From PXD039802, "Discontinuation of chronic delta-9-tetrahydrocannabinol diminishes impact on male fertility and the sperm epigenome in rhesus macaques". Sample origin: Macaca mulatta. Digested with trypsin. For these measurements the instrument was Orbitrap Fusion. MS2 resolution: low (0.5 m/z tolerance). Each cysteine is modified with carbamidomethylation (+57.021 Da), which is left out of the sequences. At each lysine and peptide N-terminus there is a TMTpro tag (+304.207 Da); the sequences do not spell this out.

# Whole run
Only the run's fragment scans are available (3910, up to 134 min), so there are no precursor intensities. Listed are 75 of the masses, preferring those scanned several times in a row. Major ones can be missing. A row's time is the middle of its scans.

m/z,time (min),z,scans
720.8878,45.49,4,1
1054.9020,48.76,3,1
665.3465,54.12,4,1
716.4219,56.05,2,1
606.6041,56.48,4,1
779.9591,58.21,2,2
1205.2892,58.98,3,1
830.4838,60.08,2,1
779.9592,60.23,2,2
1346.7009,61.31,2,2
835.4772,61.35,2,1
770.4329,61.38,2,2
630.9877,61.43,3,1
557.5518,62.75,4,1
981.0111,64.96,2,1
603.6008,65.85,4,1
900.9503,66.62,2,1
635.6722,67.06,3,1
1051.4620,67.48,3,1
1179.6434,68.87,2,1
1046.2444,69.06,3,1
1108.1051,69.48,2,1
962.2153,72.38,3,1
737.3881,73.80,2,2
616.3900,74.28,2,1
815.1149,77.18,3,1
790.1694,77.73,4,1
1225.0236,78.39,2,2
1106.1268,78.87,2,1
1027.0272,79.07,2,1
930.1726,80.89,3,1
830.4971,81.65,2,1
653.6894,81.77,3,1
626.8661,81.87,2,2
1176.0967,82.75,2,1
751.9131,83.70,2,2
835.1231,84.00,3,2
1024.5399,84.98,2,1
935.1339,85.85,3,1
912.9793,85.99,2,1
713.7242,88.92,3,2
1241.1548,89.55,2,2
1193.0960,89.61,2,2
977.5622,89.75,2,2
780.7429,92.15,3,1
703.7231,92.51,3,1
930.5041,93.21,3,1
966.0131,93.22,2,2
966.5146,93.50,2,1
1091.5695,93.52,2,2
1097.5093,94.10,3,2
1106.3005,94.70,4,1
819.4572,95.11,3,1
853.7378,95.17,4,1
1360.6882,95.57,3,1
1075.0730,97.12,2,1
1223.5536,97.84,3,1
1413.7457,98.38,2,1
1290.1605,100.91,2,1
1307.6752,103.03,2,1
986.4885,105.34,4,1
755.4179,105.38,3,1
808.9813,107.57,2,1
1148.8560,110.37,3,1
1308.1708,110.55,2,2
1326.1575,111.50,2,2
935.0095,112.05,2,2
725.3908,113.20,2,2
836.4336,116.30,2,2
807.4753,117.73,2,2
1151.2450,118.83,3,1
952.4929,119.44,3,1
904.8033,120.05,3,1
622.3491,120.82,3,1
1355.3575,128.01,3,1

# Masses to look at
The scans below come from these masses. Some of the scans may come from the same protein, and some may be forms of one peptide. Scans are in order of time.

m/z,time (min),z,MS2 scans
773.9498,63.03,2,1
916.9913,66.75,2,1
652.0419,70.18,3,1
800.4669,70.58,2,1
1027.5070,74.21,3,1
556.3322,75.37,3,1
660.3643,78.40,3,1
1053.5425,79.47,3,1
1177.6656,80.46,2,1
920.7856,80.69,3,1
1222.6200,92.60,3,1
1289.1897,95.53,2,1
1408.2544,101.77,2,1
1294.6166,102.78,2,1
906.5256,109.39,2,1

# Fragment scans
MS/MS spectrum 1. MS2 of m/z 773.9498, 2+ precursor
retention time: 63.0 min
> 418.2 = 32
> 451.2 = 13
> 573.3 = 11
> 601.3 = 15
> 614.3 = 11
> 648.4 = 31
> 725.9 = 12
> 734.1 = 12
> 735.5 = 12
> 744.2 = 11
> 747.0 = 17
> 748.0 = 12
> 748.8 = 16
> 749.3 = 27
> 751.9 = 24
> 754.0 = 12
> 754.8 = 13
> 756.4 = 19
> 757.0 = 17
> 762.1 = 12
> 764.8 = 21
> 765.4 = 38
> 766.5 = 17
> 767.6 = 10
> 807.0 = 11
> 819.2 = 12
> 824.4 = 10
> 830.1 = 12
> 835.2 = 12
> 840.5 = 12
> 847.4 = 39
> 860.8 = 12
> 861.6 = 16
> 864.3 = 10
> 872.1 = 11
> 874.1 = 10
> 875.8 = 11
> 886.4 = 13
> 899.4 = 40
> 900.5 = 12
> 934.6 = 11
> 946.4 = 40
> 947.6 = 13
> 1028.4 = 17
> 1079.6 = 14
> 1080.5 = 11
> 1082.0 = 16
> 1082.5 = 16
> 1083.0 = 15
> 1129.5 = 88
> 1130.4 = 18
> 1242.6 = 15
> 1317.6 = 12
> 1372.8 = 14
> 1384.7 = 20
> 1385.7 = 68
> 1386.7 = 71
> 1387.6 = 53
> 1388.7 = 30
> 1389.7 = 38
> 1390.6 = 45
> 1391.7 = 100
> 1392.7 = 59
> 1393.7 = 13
Match: LTEQAVQAINR (prob. 99%)
Peak identities: {"y5": 601.3, "y8": 899.4, "y9": 1028.4, "y10": 1129.5, "b1": 418.2, "b3": 648.4, "b5": 847.4, "b6": 946.4, "b10": 1372.8, "parent-H2O++": 764.8, "y8 13C": 900.5, "b6 13C": 947.6, "y10 13C": 1130.4}

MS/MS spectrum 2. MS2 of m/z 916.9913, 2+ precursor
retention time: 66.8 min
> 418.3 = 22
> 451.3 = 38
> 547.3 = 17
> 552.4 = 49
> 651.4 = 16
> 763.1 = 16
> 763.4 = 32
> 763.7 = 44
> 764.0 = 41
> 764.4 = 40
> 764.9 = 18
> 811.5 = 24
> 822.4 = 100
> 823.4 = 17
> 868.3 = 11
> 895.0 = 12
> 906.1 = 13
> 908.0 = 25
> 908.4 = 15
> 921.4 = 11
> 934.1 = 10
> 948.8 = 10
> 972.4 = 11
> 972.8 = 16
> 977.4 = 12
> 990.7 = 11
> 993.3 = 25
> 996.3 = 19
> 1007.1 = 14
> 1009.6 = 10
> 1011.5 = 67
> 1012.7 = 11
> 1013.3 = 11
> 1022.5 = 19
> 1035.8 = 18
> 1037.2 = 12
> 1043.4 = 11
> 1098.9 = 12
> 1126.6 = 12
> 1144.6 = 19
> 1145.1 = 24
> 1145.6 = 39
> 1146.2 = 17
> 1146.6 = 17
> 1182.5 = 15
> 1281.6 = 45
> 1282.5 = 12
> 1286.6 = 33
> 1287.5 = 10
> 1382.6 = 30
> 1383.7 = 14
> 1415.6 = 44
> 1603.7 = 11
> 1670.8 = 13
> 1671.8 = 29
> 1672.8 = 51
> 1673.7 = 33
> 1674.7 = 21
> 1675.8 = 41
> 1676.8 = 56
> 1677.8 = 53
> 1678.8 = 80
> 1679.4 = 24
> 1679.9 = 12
Match: LECDVTCVTK (prob. 99%)
Peak identities: {"y1": 451.3, "y2": 552.4, "y3": 651.4, "y4": 811.5, "y6": 1011.5, "y7": 1126.6, "y8": 1286.6, "y9": 1415.6, "b1": 418.3, "b2": 547.3, "b4": 822.4, "b5": 921.4, "b6": 1022.5, "b7": 1182.5, "b8": 1281.6, "b9": 1382.6, "parent-H2O++": 908.0, "b4 13C": 823.4, "y6 13C": 1012.7, "b8 13C": 1282.5, "y8 13C": 1287.5, "b9 13C": 1383.7}

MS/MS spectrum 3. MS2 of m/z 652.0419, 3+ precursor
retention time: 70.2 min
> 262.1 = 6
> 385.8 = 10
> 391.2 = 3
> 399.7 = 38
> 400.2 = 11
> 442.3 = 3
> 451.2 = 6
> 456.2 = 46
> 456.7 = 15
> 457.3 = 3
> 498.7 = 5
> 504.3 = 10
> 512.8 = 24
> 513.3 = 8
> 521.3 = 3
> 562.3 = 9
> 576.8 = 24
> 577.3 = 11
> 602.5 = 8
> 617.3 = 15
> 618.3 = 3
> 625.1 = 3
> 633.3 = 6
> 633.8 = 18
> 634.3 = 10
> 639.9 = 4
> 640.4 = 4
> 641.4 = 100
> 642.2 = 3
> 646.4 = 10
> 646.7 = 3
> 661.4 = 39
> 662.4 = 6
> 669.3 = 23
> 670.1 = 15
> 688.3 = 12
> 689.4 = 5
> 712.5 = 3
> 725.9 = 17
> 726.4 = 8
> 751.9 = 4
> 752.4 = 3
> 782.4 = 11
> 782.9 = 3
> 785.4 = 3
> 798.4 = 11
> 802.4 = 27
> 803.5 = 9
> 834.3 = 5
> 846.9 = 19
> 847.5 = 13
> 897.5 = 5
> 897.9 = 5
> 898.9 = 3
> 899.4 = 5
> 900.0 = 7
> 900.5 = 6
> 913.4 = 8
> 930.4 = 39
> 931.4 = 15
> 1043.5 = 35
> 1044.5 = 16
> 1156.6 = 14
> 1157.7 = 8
Match: EQVHLIQNAIIESR (prob. 99%)
Peak identities: {"y2": 262.1, "y3": 391.2, "y4": 504.3, "y5": 617.3, "y6": 688.3, "y7": 802.4, "y8": 930.4, "y9": 1043.5, "y10": 1156.6, "b2": 562.3, "b3": 661.4, "b4": 798.4, "b4++": 399.7, "b5++": 456.2, "b6++": 512.8, "b7++": 576.8, "b8++": 633.8, "b9++": 669.3, "b10++": 725.9, "b11++": 782.4, "b12++": 846.9, "y8-NH3": 913.4, "y13-H2O++": 751.9, "a3": 633.3, "parent-H2O+++": 646.4, "y5 13C": 618.3, "b3 13C": 662.4, "y6 13C": 689.4, "y7 13C": 803.5, "y8 13C": 931.4, "y9 13C": 1044.5, "y10 13C": 1157.7}

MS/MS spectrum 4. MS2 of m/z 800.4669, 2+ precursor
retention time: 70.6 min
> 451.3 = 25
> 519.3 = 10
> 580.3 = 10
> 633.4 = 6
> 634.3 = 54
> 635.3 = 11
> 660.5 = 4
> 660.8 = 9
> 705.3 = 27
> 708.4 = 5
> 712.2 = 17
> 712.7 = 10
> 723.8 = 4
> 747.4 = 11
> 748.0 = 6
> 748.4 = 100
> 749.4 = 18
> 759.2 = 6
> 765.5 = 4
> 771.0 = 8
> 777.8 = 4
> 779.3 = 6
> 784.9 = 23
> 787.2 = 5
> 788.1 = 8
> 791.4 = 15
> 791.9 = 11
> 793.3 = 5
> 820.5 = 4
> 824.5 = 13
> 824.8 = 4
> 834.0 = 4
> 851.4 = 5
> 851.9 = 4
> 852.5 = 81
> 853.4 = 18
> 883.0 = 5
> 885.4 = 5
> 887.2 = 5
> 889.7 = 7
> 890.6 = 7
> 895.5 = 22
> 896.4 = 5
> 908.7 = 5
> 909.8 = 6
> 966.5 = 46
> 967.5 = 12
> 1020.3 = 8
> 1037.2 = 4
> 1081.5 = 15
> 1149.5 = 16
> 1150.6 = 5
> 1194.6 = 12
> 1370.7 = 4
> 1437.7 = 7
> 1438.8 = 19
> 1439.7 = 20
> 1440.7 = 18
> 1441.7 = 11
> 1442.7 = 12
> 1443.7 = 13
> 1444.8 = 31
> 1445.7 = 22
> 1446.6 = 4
Match: TLDAFPAEK (prob. 99%)
Peak identities: {"y1": 451.3, "y2": 580.3, "y4": 748.4, "y5": 895.5, "y6": 966.5, "y7": 1081.5, "y8": 1194.6, "b2": 519.3, "b3": 634.3, "b4": 705.3, "b5": 852.5, "b8": 1149.5, "y3-H2O": 633.4, "a5": 824.5, "parent-H2O++": 791.4, "b3 13C": 635.3, "y4 13C": 749.4, "b5 13C": 853.4, "y5 13C": 896.4, "y6 13C": 967.5, "b8 13C": 1150.6}

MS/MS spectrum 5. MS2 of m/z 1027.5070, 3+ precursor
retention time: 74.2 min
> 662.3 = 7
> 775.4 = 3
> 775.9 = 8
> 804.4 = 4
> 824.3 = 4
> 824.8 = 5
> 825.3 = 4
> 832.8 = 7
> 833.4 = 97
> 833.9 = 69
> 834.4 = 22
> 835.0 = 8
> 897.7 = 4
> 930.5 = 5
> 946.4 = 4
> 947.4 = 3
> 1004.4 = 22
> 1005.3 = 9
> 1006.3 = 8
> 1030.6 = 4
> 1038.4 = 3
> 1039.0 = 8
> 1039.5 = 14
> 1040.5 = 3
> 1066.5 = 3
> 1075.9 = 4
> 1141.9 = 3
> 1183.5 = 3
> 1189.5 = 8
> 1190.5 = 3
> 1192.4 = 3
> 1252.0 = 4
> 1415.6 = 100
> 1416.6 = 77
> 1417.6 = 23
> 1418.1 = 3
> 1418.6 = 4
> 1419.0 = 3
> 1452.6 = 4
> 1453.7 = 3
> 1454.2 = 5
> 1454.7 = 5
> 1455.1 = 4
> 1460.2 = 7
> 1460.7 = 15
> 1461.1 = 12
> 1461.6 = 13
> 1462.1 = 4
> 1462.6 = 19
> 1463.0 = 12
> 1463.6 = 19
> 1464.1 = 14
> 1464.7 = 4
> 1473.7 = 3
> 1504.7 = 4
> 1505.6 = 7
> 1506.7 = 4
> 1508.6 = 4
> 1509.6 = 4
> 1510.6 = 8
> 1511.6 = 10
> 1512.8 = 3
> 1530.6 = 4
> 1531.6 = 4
Match: CNFYDNKDPECVTNLQEVAR (prob. 90%)
Peak identities: {"y8": 930.5, "y10": 1189.5, "y12": 1415.6, "y13": 1530.6, "y15++": 1039.5, "b5": 1004.4, "b7++": 775.9, "b8++": 833.4, "b10++": 946.4, "b12++": 1075.9, "b14++": 1183.5, "b18++": 1418.1, "b5 13C": 1005.3, "y10 13C": 1190.5, "y12 13C": 1416.6, "y13 13C": 1531.6}

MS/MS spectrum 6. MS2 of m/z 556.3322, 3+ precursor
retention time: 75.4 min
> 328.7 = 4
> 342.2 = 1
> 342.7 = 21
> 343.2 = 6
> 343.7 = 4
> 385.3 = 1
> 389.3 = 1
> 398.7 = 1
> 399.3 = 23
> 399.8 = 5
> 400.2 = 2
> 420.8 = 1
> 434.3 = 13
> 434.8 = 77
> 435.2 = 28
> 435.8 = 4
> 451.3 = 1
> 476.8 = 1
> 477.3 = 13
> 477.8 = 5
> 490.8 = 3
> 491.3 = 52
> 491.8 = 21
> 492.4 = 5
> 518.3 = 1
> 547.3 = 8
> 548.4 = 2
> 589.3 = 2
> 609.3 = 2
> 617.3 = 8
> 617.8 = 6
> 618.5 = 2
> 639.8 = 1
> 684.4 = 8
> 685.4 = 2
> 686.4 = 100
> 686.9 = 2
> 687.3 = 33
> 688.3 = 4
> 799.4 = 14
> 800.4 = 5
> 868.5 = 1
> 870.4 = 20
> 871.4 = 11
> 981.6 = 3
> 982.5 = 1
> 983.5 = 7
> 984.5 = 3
Match: ELHLAIPAEITR (prob. 99%)
Peak identities: {"y4": 518.3, "y5": 589.3, "y6": 686.4, "y7": 799.4, "y8": 870.4, "y9": 983.5, "y11++": 617.3, "b1": 434.3, "b2": 547.3, "b3": 684.4, "b3++": 342.7, "b4++": 399.3, "b5": 868.5, "b5++": 434.8, "b6": 981.6, "b6++": 491.3, "b2 13C": 548.4, "b3 13C": 685.4, "y7 13C": 800.4, "y8 13C": 871.4, "b6 13C": 982.5, "y9 13C": 984.5}

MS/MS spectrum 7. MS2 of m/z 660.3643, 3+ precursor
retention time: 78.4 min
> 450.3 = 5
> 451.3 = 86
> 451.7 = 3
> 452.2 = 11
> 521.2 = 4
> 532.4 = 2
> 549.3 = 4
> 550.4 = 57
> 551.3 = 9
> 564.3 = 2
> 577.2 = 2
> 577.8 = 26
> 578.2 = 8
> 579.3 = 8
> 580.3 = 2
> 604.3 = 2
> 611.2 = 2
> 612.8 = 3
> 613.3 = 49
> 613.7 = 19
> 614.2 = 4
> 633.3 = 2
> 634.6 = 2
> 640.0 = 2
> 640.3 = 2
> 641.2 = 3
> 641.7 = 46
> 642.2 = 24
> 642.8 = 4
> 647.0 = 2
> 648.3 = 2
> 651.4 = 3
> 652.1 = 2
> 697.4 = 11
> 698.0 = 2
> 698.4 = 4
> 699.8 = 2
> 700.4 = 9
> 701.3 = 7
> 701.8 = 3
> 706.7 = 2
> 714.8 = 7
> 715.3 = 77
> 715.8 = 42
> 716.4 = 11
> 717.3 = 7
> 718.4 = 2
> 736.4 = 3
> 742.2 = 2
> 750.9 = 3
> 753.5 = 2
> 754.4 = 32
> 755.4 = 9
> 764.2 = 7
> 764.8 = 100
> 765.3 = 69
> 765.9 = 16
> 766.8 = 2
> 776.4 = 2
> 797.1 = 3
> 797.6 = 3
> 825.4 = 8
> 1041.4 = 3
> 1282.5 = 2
Match: YGDSGEQIAGFVK (prob. 99%)
Peak identities: {"y1": 451.3, "y2": 550.4, "y3": 697.4, "y4": 754.4, "y5": 825.4, "b3": 640.3, "b7": 1041.4, "b7++": 521.2, "b8++": 577.8, "b9++": 613.3, "b10++": 641.7, "b11++": 715.3, "b12++": 764.8, "y4-H2O": 736.4, "b9-H2O++": 604.3, "y2 13C": 551.3, "y4 13C": 755.4}

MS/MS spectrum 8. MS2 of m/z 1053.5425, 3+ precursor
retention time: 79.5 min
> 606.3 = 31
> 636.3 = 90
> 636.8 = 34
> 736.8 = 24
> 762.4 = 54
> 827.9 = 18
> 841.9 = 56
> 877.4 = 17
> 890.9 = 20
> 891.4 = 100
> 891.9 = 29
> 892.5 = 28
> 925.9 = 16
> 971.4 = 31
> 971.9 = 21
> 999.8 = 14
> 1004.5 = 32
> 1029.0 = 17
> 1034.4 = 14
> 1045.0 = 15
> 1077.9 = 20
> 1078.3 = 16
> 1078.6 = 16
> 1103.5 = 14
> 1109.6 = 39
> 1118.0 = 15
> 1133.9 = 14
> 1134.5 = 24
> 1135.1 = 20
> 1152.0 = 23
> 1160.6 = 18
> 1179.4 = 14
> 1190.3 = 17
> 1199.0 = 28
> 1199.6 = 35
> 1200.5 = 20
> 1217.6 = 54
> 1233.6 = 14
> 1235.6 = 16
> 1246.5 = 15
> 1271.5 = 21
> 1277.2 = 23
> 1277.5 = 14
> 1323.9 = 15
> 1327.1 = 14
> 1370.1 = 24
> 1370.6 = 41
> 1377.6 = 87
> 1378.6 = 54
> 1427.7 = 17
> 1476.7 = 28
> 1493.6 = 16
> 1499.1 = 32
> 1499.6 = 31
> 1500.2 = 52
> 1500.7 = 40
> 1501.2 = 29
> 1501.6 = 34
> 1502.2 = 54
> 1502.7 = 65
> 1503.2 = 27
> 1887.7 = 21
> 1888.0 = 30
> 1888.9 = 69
Match: DSCKGDSGGPLVCGGVLEGVVTSGSR (prob. 99%)
Peak identities: {"y6": 606.3, "y8": 762.4, "y9": 891.4, "y10": 1004.5, "y11": 1103.5, "y12": 1160.6, "y13": 1217.6, "y15": 1476.7, "y20": 1888.0, "y23++": 1246.5, "y25++": 1370.6, "b6": 1271.5, "b6++": 636.3, "b9++": 736.8, "b11++": 841.9, "b13++": 971.4, "b14++": 999.8, "b16++": 1077.9, "b17++": 1134.5, "b18++": 1199.6, "b20++": 1277.2, "b18-H2O++": 1190.3, "y24++ or b21++": 1327.1, "y14 or b22++": 1377.6}

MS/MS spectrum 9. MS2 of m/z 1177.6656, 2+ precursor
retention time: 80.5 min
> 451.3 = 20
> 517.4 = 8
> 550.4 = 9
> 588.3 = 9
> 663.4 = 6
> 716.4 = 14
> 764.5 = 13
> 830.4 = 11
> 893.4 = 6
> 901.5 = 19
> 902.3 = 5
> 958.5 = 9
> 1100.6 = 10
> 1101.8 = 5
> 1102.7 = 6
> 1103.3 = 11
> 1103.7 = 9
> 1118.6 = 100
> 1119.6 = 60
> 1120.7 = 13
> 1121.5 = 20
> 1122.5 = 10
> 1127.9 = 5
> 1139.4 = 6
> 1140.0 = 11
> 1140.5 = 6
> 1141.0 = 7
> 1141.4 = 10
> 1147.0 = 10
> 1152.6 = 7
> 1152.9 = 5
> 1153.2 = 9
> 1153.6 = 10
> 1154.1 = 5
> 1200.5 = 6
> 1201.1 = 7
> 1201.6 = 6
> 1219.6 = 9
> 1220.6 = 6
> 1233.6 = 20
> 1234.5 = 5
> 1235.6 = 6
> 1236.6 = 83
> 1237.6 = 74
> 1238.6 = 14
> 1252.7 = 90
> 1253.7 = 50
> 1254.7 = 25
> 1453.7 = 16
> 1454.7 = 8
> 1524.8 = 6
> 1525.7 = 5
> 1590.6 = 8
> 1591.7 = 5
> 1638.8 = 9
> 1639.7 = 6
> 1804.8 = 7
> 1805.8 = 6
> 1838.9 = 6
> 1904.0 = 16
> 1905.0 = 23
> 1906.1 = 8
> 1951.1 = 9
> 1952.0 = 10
Match: VLAQNAGYDPQETLVK (prob. 99%)
Peak identities: {"y1": 451.3, "y2": 550.4, "y3": 663.4, "y4": 764.5, "y5": 893.4, "y7": 1118.6, "y8": 1233.6, "y10": 1453.7, "y11": 1524.8, "y12": 1638.8, "y15": 1951.1, "b2": 517.4, "b3": 588.3, "b4": 716.4, "b5": 830.4, "b6": 901.5, "b7": 958.5, "b8": 1121.5, "b9": 1236.6, "b14": 1804.8, "b15": 1904.0, "y7-H2O": 1100.6, "b8-H2O": 1103.7, "b9-NH3": 1219.6, "b6 13C": 902.3, "y7 13C": 1119.6, "b8 13C": 1122.5, "b9-NH3 13C": 1220.6, "y8 13C": 1234.5, "b9 13C": 1237.6, "y10 13C": 1454.7, "y11 13C": 1525.7, "y12 13C": 1639.7, "b14 13C": 1805.8, "y15 13C": 1952.0}

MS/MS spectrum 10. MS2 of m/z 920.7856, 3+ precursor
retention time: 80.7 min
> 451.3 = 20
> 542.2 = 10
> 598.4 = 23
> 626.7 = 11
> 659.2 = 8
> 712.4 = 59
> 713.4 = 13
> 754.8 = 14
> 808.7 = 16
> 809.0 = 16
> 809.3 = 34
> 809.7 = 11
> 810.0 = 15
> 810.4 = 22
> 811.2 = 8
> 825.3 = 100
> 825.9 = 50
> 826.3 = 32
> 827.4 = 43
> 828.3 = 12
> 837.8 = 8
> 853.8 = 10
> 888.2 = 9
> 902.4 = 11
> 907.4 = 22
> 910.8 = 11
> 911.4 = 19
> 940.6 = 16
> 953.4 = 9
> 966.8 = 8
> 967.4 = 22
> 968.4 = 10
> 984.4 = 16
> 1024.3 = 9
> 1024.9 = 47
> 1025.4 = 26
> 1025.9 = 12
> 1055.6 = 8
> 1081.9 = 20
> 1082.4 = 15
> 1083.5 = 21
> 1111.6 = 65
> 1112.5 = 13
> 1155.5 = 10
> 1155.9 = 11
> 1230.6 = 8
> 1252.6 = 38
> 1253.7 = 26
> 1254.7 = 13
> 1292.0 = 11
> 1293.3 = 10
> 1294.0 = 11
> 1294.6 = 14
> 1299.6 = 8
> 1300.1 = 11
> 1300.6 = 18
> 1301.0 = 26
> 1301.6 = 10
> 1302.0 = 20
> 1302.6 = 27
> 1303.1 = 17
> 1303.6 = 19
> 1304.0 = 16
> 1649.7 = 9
Match: RCESFVFSGCDGNLN(+0.98)NFK (prob. 90%) / RCESFVFSGCDGNLNN(+0.98)FK (prob. 10%)
The site of the modification is ambiguous.
Peak identities under the best match: {"y1": 451.3, "y2": 598.4, "y3": 712.4, "y4": 827.4, "y5": 940.6, "y7": 1111.6, "b5": 984.4, "b6": 1083.5, "b6++": 542.2, "b7": 1230.6, "b8++": 659.2, "b11": 1649.7, "b11++": 825.3, "b12++": 853.8, "b13++": 911.4, "b15++": 1024.9, "b16++": 1081.9, "b17++": 1155.5, "y14-H2O++": 953.4, "b8-H2O": 1299.6, "b8-NH3": 1300.6, "y4-H2O or a4": 809.3, "b14++ or b5-NH3": 967.4, "y3 13C": 713.4, "y4 13C": 828.3, "y7 13C": 1112.5}

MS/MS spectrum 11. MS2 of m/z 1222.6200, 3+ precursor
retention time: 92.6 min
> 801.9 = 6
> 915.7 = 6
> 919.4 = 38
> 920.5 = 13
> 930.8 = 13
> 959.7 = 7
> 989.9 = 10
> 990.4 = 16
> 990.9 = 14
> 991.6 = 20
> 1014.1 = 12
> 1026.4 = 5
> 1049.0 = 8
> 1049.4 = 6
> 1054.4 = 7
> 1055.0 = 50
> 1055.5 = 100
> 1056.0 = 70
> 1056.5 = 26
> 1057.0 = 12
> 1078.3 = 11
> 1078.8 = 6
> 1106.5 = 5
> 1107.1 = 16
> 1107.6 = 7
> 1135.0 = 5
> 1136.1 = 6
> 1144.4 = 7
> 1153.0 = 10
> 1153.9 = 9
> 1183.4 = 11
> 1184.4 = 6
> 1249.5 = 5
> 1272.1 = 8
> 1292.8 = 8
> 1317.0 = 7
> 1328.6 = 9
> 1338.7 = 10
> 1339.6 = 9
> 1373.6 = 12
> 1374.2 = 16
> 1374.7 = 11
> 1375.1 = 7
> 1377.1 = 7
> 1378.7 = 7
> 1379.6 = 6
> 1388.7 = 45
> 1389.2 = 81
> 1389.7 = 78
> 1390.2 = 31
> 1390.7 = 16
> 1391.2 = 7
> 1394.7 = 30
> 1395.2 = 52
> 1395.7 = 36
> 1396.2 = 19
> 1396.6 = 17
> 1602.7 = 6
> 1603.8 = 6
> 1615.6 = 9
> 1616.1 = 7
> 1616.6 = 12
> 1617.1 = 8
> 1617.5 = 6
Match: DTNKYEGWPEVVEMEGCIPQKQD isolated at M+1 (prob. 60%)
Peak identities: {"y5": 919.4, "y8": 1249.5, "y9": 1378.7, "b8": 1602.7, "b8++": 801.9, "b12++": 1014.1, "b13++": 1078.8, "b18++": 1373.6, "y5 13C": 920.5, "y9 13C": 1379.6, "b8 13C": 1603.8}

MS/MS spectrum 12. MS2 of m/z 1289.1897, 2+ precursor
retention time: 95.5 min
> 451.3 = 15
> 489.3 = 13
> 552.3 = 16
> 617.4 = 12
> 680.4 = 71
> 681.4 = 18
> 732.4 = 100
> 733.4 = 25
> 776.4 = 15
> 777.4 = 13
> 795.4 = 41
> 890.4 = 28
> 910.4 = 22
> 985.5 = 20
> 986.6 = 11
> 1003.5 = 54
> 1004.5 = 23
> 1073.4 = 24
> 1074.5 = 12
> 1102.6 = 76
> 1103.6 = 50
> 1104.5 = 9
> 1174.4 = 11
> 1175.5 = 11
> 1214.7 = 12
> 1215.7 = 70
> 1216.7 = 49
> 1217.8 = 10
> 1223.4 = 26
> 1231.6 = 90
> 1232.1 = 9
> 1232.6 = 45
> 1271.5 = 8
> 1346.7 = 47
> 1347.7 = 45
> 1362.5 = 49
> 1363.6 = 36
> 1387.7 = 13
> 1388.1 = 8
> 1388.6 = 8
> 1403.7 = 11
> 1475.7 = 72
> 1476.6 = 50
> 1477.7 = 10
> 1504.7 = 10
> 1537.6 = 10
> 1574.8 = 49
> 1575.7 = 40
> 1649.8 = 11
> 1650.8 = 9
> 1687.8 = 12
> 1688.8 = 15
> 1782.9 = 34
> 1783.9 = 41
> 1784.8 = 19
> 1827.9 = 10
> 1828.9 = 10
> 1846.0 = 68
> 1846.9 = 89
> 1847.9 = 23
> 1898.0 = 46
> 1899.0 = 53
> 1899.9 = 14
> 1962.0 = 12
Match: AIQDGTIVLMGTYDDGATK (prob. 99%)
Peak identities: {"y1": 451.3, "y2": 552.3, "y4": 680.4, "y5": 795.4, "y6": 910.4, "y7": 1073.4, "y8": 1174.4, "y9": 1231.6, "y10": 1362.5, "y11": 1475.7, "y12": 1574.8, "y13": 1687.8, "y15": 1846.0, "b2": 489.3, "b3": 617.4, "b4": 732.4, "b6": 890.4, "b7": 1003.5, "b8": 1102.6, "b9": 1215.7, "b10": 1346.7, "b11": 1403.7, "b12": 1504.7, "b14": 1782.9, "b15": 1898.0, "y15-H2O": 1827.9, "b7-H2O": 985.5, "b13-H2O": 1649.8, "y4 13C": 681.4, "b4 13C": 733.4, "b7-H2O 13C": 986.6, "b7 13C": 1004.5, "b8 13C": 1103.6, "b9 13C": 1216.7, "b10 13C": 1347.7, "y10 13C": 1363.6, "y11 13C": 1476.6, "y12 13C": 1575.7, "b13-H2O 13C": 1650.8, "y13 13C": 1688.8, "b14 13C": 1783.9, "y15 13C": 1846.9, "b15 13C": 1899.0}

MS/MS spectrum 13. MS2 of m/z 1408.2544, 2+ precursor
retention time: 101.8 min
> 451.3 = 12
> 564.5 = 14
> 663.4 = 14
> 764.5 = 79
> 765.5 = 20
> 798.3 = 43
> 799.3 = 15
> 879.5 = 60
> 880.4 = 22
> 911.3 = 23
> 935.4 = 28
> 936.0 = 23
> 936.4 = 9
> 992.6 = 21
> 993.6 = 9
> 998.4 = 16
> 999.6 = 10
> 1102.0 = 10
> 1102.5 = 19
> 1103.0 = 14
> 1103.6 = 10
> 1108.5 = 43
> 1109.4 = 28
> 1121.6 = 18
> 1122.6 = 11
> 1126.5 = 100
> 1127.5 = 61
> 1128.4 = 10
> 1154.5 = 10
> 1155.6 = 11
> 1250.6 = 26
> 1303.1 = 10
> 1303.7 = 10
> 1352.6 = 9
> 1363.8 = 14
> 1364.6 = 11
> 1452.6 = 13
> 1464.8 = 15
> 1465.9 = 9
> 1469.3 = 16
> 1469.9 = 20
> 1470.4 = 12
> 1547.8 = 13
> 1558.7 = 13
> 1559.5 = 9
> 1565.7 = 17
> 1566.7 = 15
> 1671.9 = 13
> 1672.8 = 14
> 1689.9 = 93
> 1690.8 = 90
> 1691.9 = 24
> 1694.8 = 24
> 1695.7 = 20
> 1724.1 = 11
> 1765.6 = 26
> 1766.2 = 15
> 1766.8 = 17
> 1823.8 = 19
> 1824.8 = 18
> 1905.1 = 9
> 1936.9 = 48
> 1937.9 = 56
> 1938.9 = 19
Match: no confident match

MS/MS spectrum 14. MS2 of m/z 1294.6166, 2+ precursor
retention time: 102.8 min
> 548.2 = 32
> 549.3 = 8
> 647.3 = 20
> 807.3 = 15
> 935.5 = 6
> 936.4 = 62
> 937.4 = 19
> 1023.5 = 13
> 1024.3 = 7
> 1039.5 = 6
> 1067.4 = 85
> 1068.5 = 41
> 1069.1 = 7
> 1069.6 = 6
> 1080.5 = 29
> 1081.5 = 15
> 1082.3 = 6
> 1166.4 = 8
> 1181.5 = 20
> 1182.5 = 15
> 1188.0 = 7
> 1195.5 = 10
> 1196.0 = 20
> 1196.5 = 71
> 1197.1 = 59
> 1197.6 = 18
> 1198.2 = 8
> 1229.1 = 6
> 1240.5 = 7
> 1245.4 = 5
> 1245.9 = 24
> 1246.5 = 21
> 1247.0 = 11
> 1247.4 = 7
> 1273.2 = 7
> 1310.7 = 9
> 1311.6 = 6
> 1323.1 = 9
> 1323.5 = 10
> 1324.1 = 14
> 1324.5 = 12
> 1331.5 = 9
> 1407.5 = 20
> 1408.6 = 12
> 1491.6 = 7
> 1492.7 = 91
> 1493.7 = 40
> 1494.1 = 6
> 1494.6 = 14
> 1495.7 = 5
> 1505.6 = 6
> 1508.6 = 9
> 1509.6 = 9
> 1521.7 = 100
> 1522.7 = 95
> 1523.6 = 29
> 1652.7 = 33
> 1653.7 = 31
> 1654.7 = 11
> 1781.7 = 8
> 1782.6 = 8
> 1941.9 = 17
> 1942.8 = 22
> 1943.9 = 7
Match: QDVCEMPNETGPCLAFFIR (prob. 99%)
Peak identities: {"y8": 1023.5, "y9": 1080.5, "y10": 1181.5, "y11": 1310.7, "y13": 1521.7, "y14": 1652.7, "y15": 1781.7, "y16": 1941.9, "b2": 548.2, "b3": 647.3, "b4": 807.3, "b5": 936.4, "b6": 1067.4, "b9": 1407.5, "b10": 1508.6, "b10-NH3": 1491.6, "a6": 1039.5, "b2 13C": 549.3, "b5 13C": 937.4, "y8 13C": 1024.3, "b6 13C": 1068.5, "y9 13C": 1081.5, "y10 13C": 1182.5, "y11 13C": 1311.6, "b9 13C": 1408.6, "b10 13C": 1509.6, "y13 13C": 1522.7, "y14 13C": 1653.7, "y15 13C": 1782.6, "y16 13C": 1942.8}

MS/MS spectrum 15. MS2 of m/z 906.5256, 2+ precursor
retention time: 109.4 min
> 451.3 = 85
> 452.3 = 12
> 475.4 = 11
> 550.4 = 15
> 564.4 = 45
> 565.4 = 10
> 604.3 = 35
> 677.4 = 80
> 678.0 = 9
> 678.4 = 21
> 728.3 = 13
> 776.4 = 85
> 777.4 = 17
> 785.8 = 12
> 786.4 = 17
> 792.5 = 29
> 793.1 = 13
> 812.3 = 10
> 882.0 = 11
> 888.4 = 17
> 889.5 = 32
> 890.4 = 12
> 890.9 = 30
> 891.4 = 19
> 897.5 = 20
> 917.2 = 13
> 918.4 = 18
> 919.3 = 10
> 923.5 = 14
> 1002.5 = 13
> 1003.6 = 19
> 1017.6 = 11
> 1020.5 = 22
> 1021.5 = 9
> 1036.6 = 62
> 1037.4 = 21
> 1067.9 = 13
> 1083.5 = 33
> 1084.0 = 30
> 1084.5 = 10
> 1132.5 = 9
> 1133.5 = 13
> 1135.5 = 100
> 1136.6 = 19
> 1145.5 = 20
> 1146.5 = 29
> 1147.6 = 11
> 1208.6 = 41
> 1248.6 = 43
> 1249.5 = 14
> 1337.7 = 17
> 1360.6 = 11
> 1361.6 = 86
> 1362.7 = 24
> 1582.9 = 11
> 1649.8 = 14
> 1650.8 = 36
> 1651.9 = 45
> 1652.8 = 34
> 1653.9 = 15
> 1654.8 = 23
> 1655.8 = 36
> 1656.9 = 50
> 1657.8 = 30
Match: GIEGDLMDLIK (prob. 99%)
Peak identities: {"y1": 451.3, "y2": 564.4, "y3": 677.4, "y4": 792.5, "y5": 923.5, "y6": 1036.6, "y8": 1208.6, "y9": 1337.7, "b2": 475.4, "b3": 604.3, "b5": 776.4, "b6": 889.5, "b7": 1020.5, "b8": 1135.5, "b9": 1248.6, "b10": 1361.6, "b7-H2O": 1002.5, "parent-H2O++": 897.5, "y1 13C": 452.3, "y2 13C": 565.4, "b5 13C": 777.4, "b6 13C": 890.4, "b7 13C": 1021.5, "y6 13C": 1037.4, "b8 13C": 1136.6, "b9 13C": 1249.5, "b10 13C": 1362.7}

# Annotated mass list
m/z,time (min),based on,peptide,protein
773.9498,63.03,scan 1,LTEQAVQAINR,CPPED1
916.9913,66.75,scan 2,LECDVTCVTK,SPINT4
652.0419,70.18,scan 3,EQVHLIQNAIIESR,IZUMO4
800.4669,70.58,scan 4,TLDAFPAEK,CPPED1
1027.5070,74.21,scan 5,CNFYDNKDPECVTNLQEVAR,CTSA
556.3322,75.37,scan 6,ELHLAIPAEITR,IZUMO4
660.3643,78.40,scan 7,YGDSGEQIAGFVK,CTSA
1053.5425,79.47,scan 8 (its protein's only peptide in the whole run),DSCKGDSGGPLVCGGVLEGVVTSGSR,CFD (rests on one peptide)
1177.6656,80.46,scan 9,VLAQNAGYDPQETLVK,CCT6B
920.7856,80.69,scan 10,RCESFVFSGCDGNLN(+0.98)NFK (site uncertain),SPINT4
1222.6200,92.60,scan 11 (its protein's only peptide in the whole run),DTNKYEGWPEVVEMEGCIPQKQD isolated at M+1 (uncertain),"FAM3C, if the peptide is right (rests on one peptide)"
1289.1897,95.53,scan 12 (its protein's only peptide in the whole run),AIQDGTIVLMGTYDDGATK,FAM3C (rests on one peptide)
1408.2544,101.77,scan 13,unassigned,-
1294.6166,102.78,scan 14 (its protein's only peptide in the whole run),QDVCEMPNETGPCLAFFIR,EPPIN (rests on one peptide)
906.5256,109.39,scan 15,GIEGDLMDLIK,CPPED1

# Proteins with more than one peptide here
- Scans 1, 4 and 15: 3 peptides of Serine/threonine-protein phosphatase CPPED1 (CPPED1, H9FWQ7). These scans cover residues 17-25, 67-77 and 302-312 of its 314 residues.
- Scans 2 and 10: 2 peptides of Serine peptidase inhibitor, Kunitz type 4 (SPINT4, F7E004). These scans cover residues 65-82 and 85-94 of its 101 residues.
- Scans 3 and 6: 2 peptides of IZUMO family member 4 (IZUMO4, F6RDJ1). These scans cover residues 63-74 and 112-125 of its 219 residues.
- Scans 5 and 7: 2 peptides of Carboxypeptidase (CTSA, F7G1E1). These scans cover residues 260-279 and 444-456 of its 494 residues.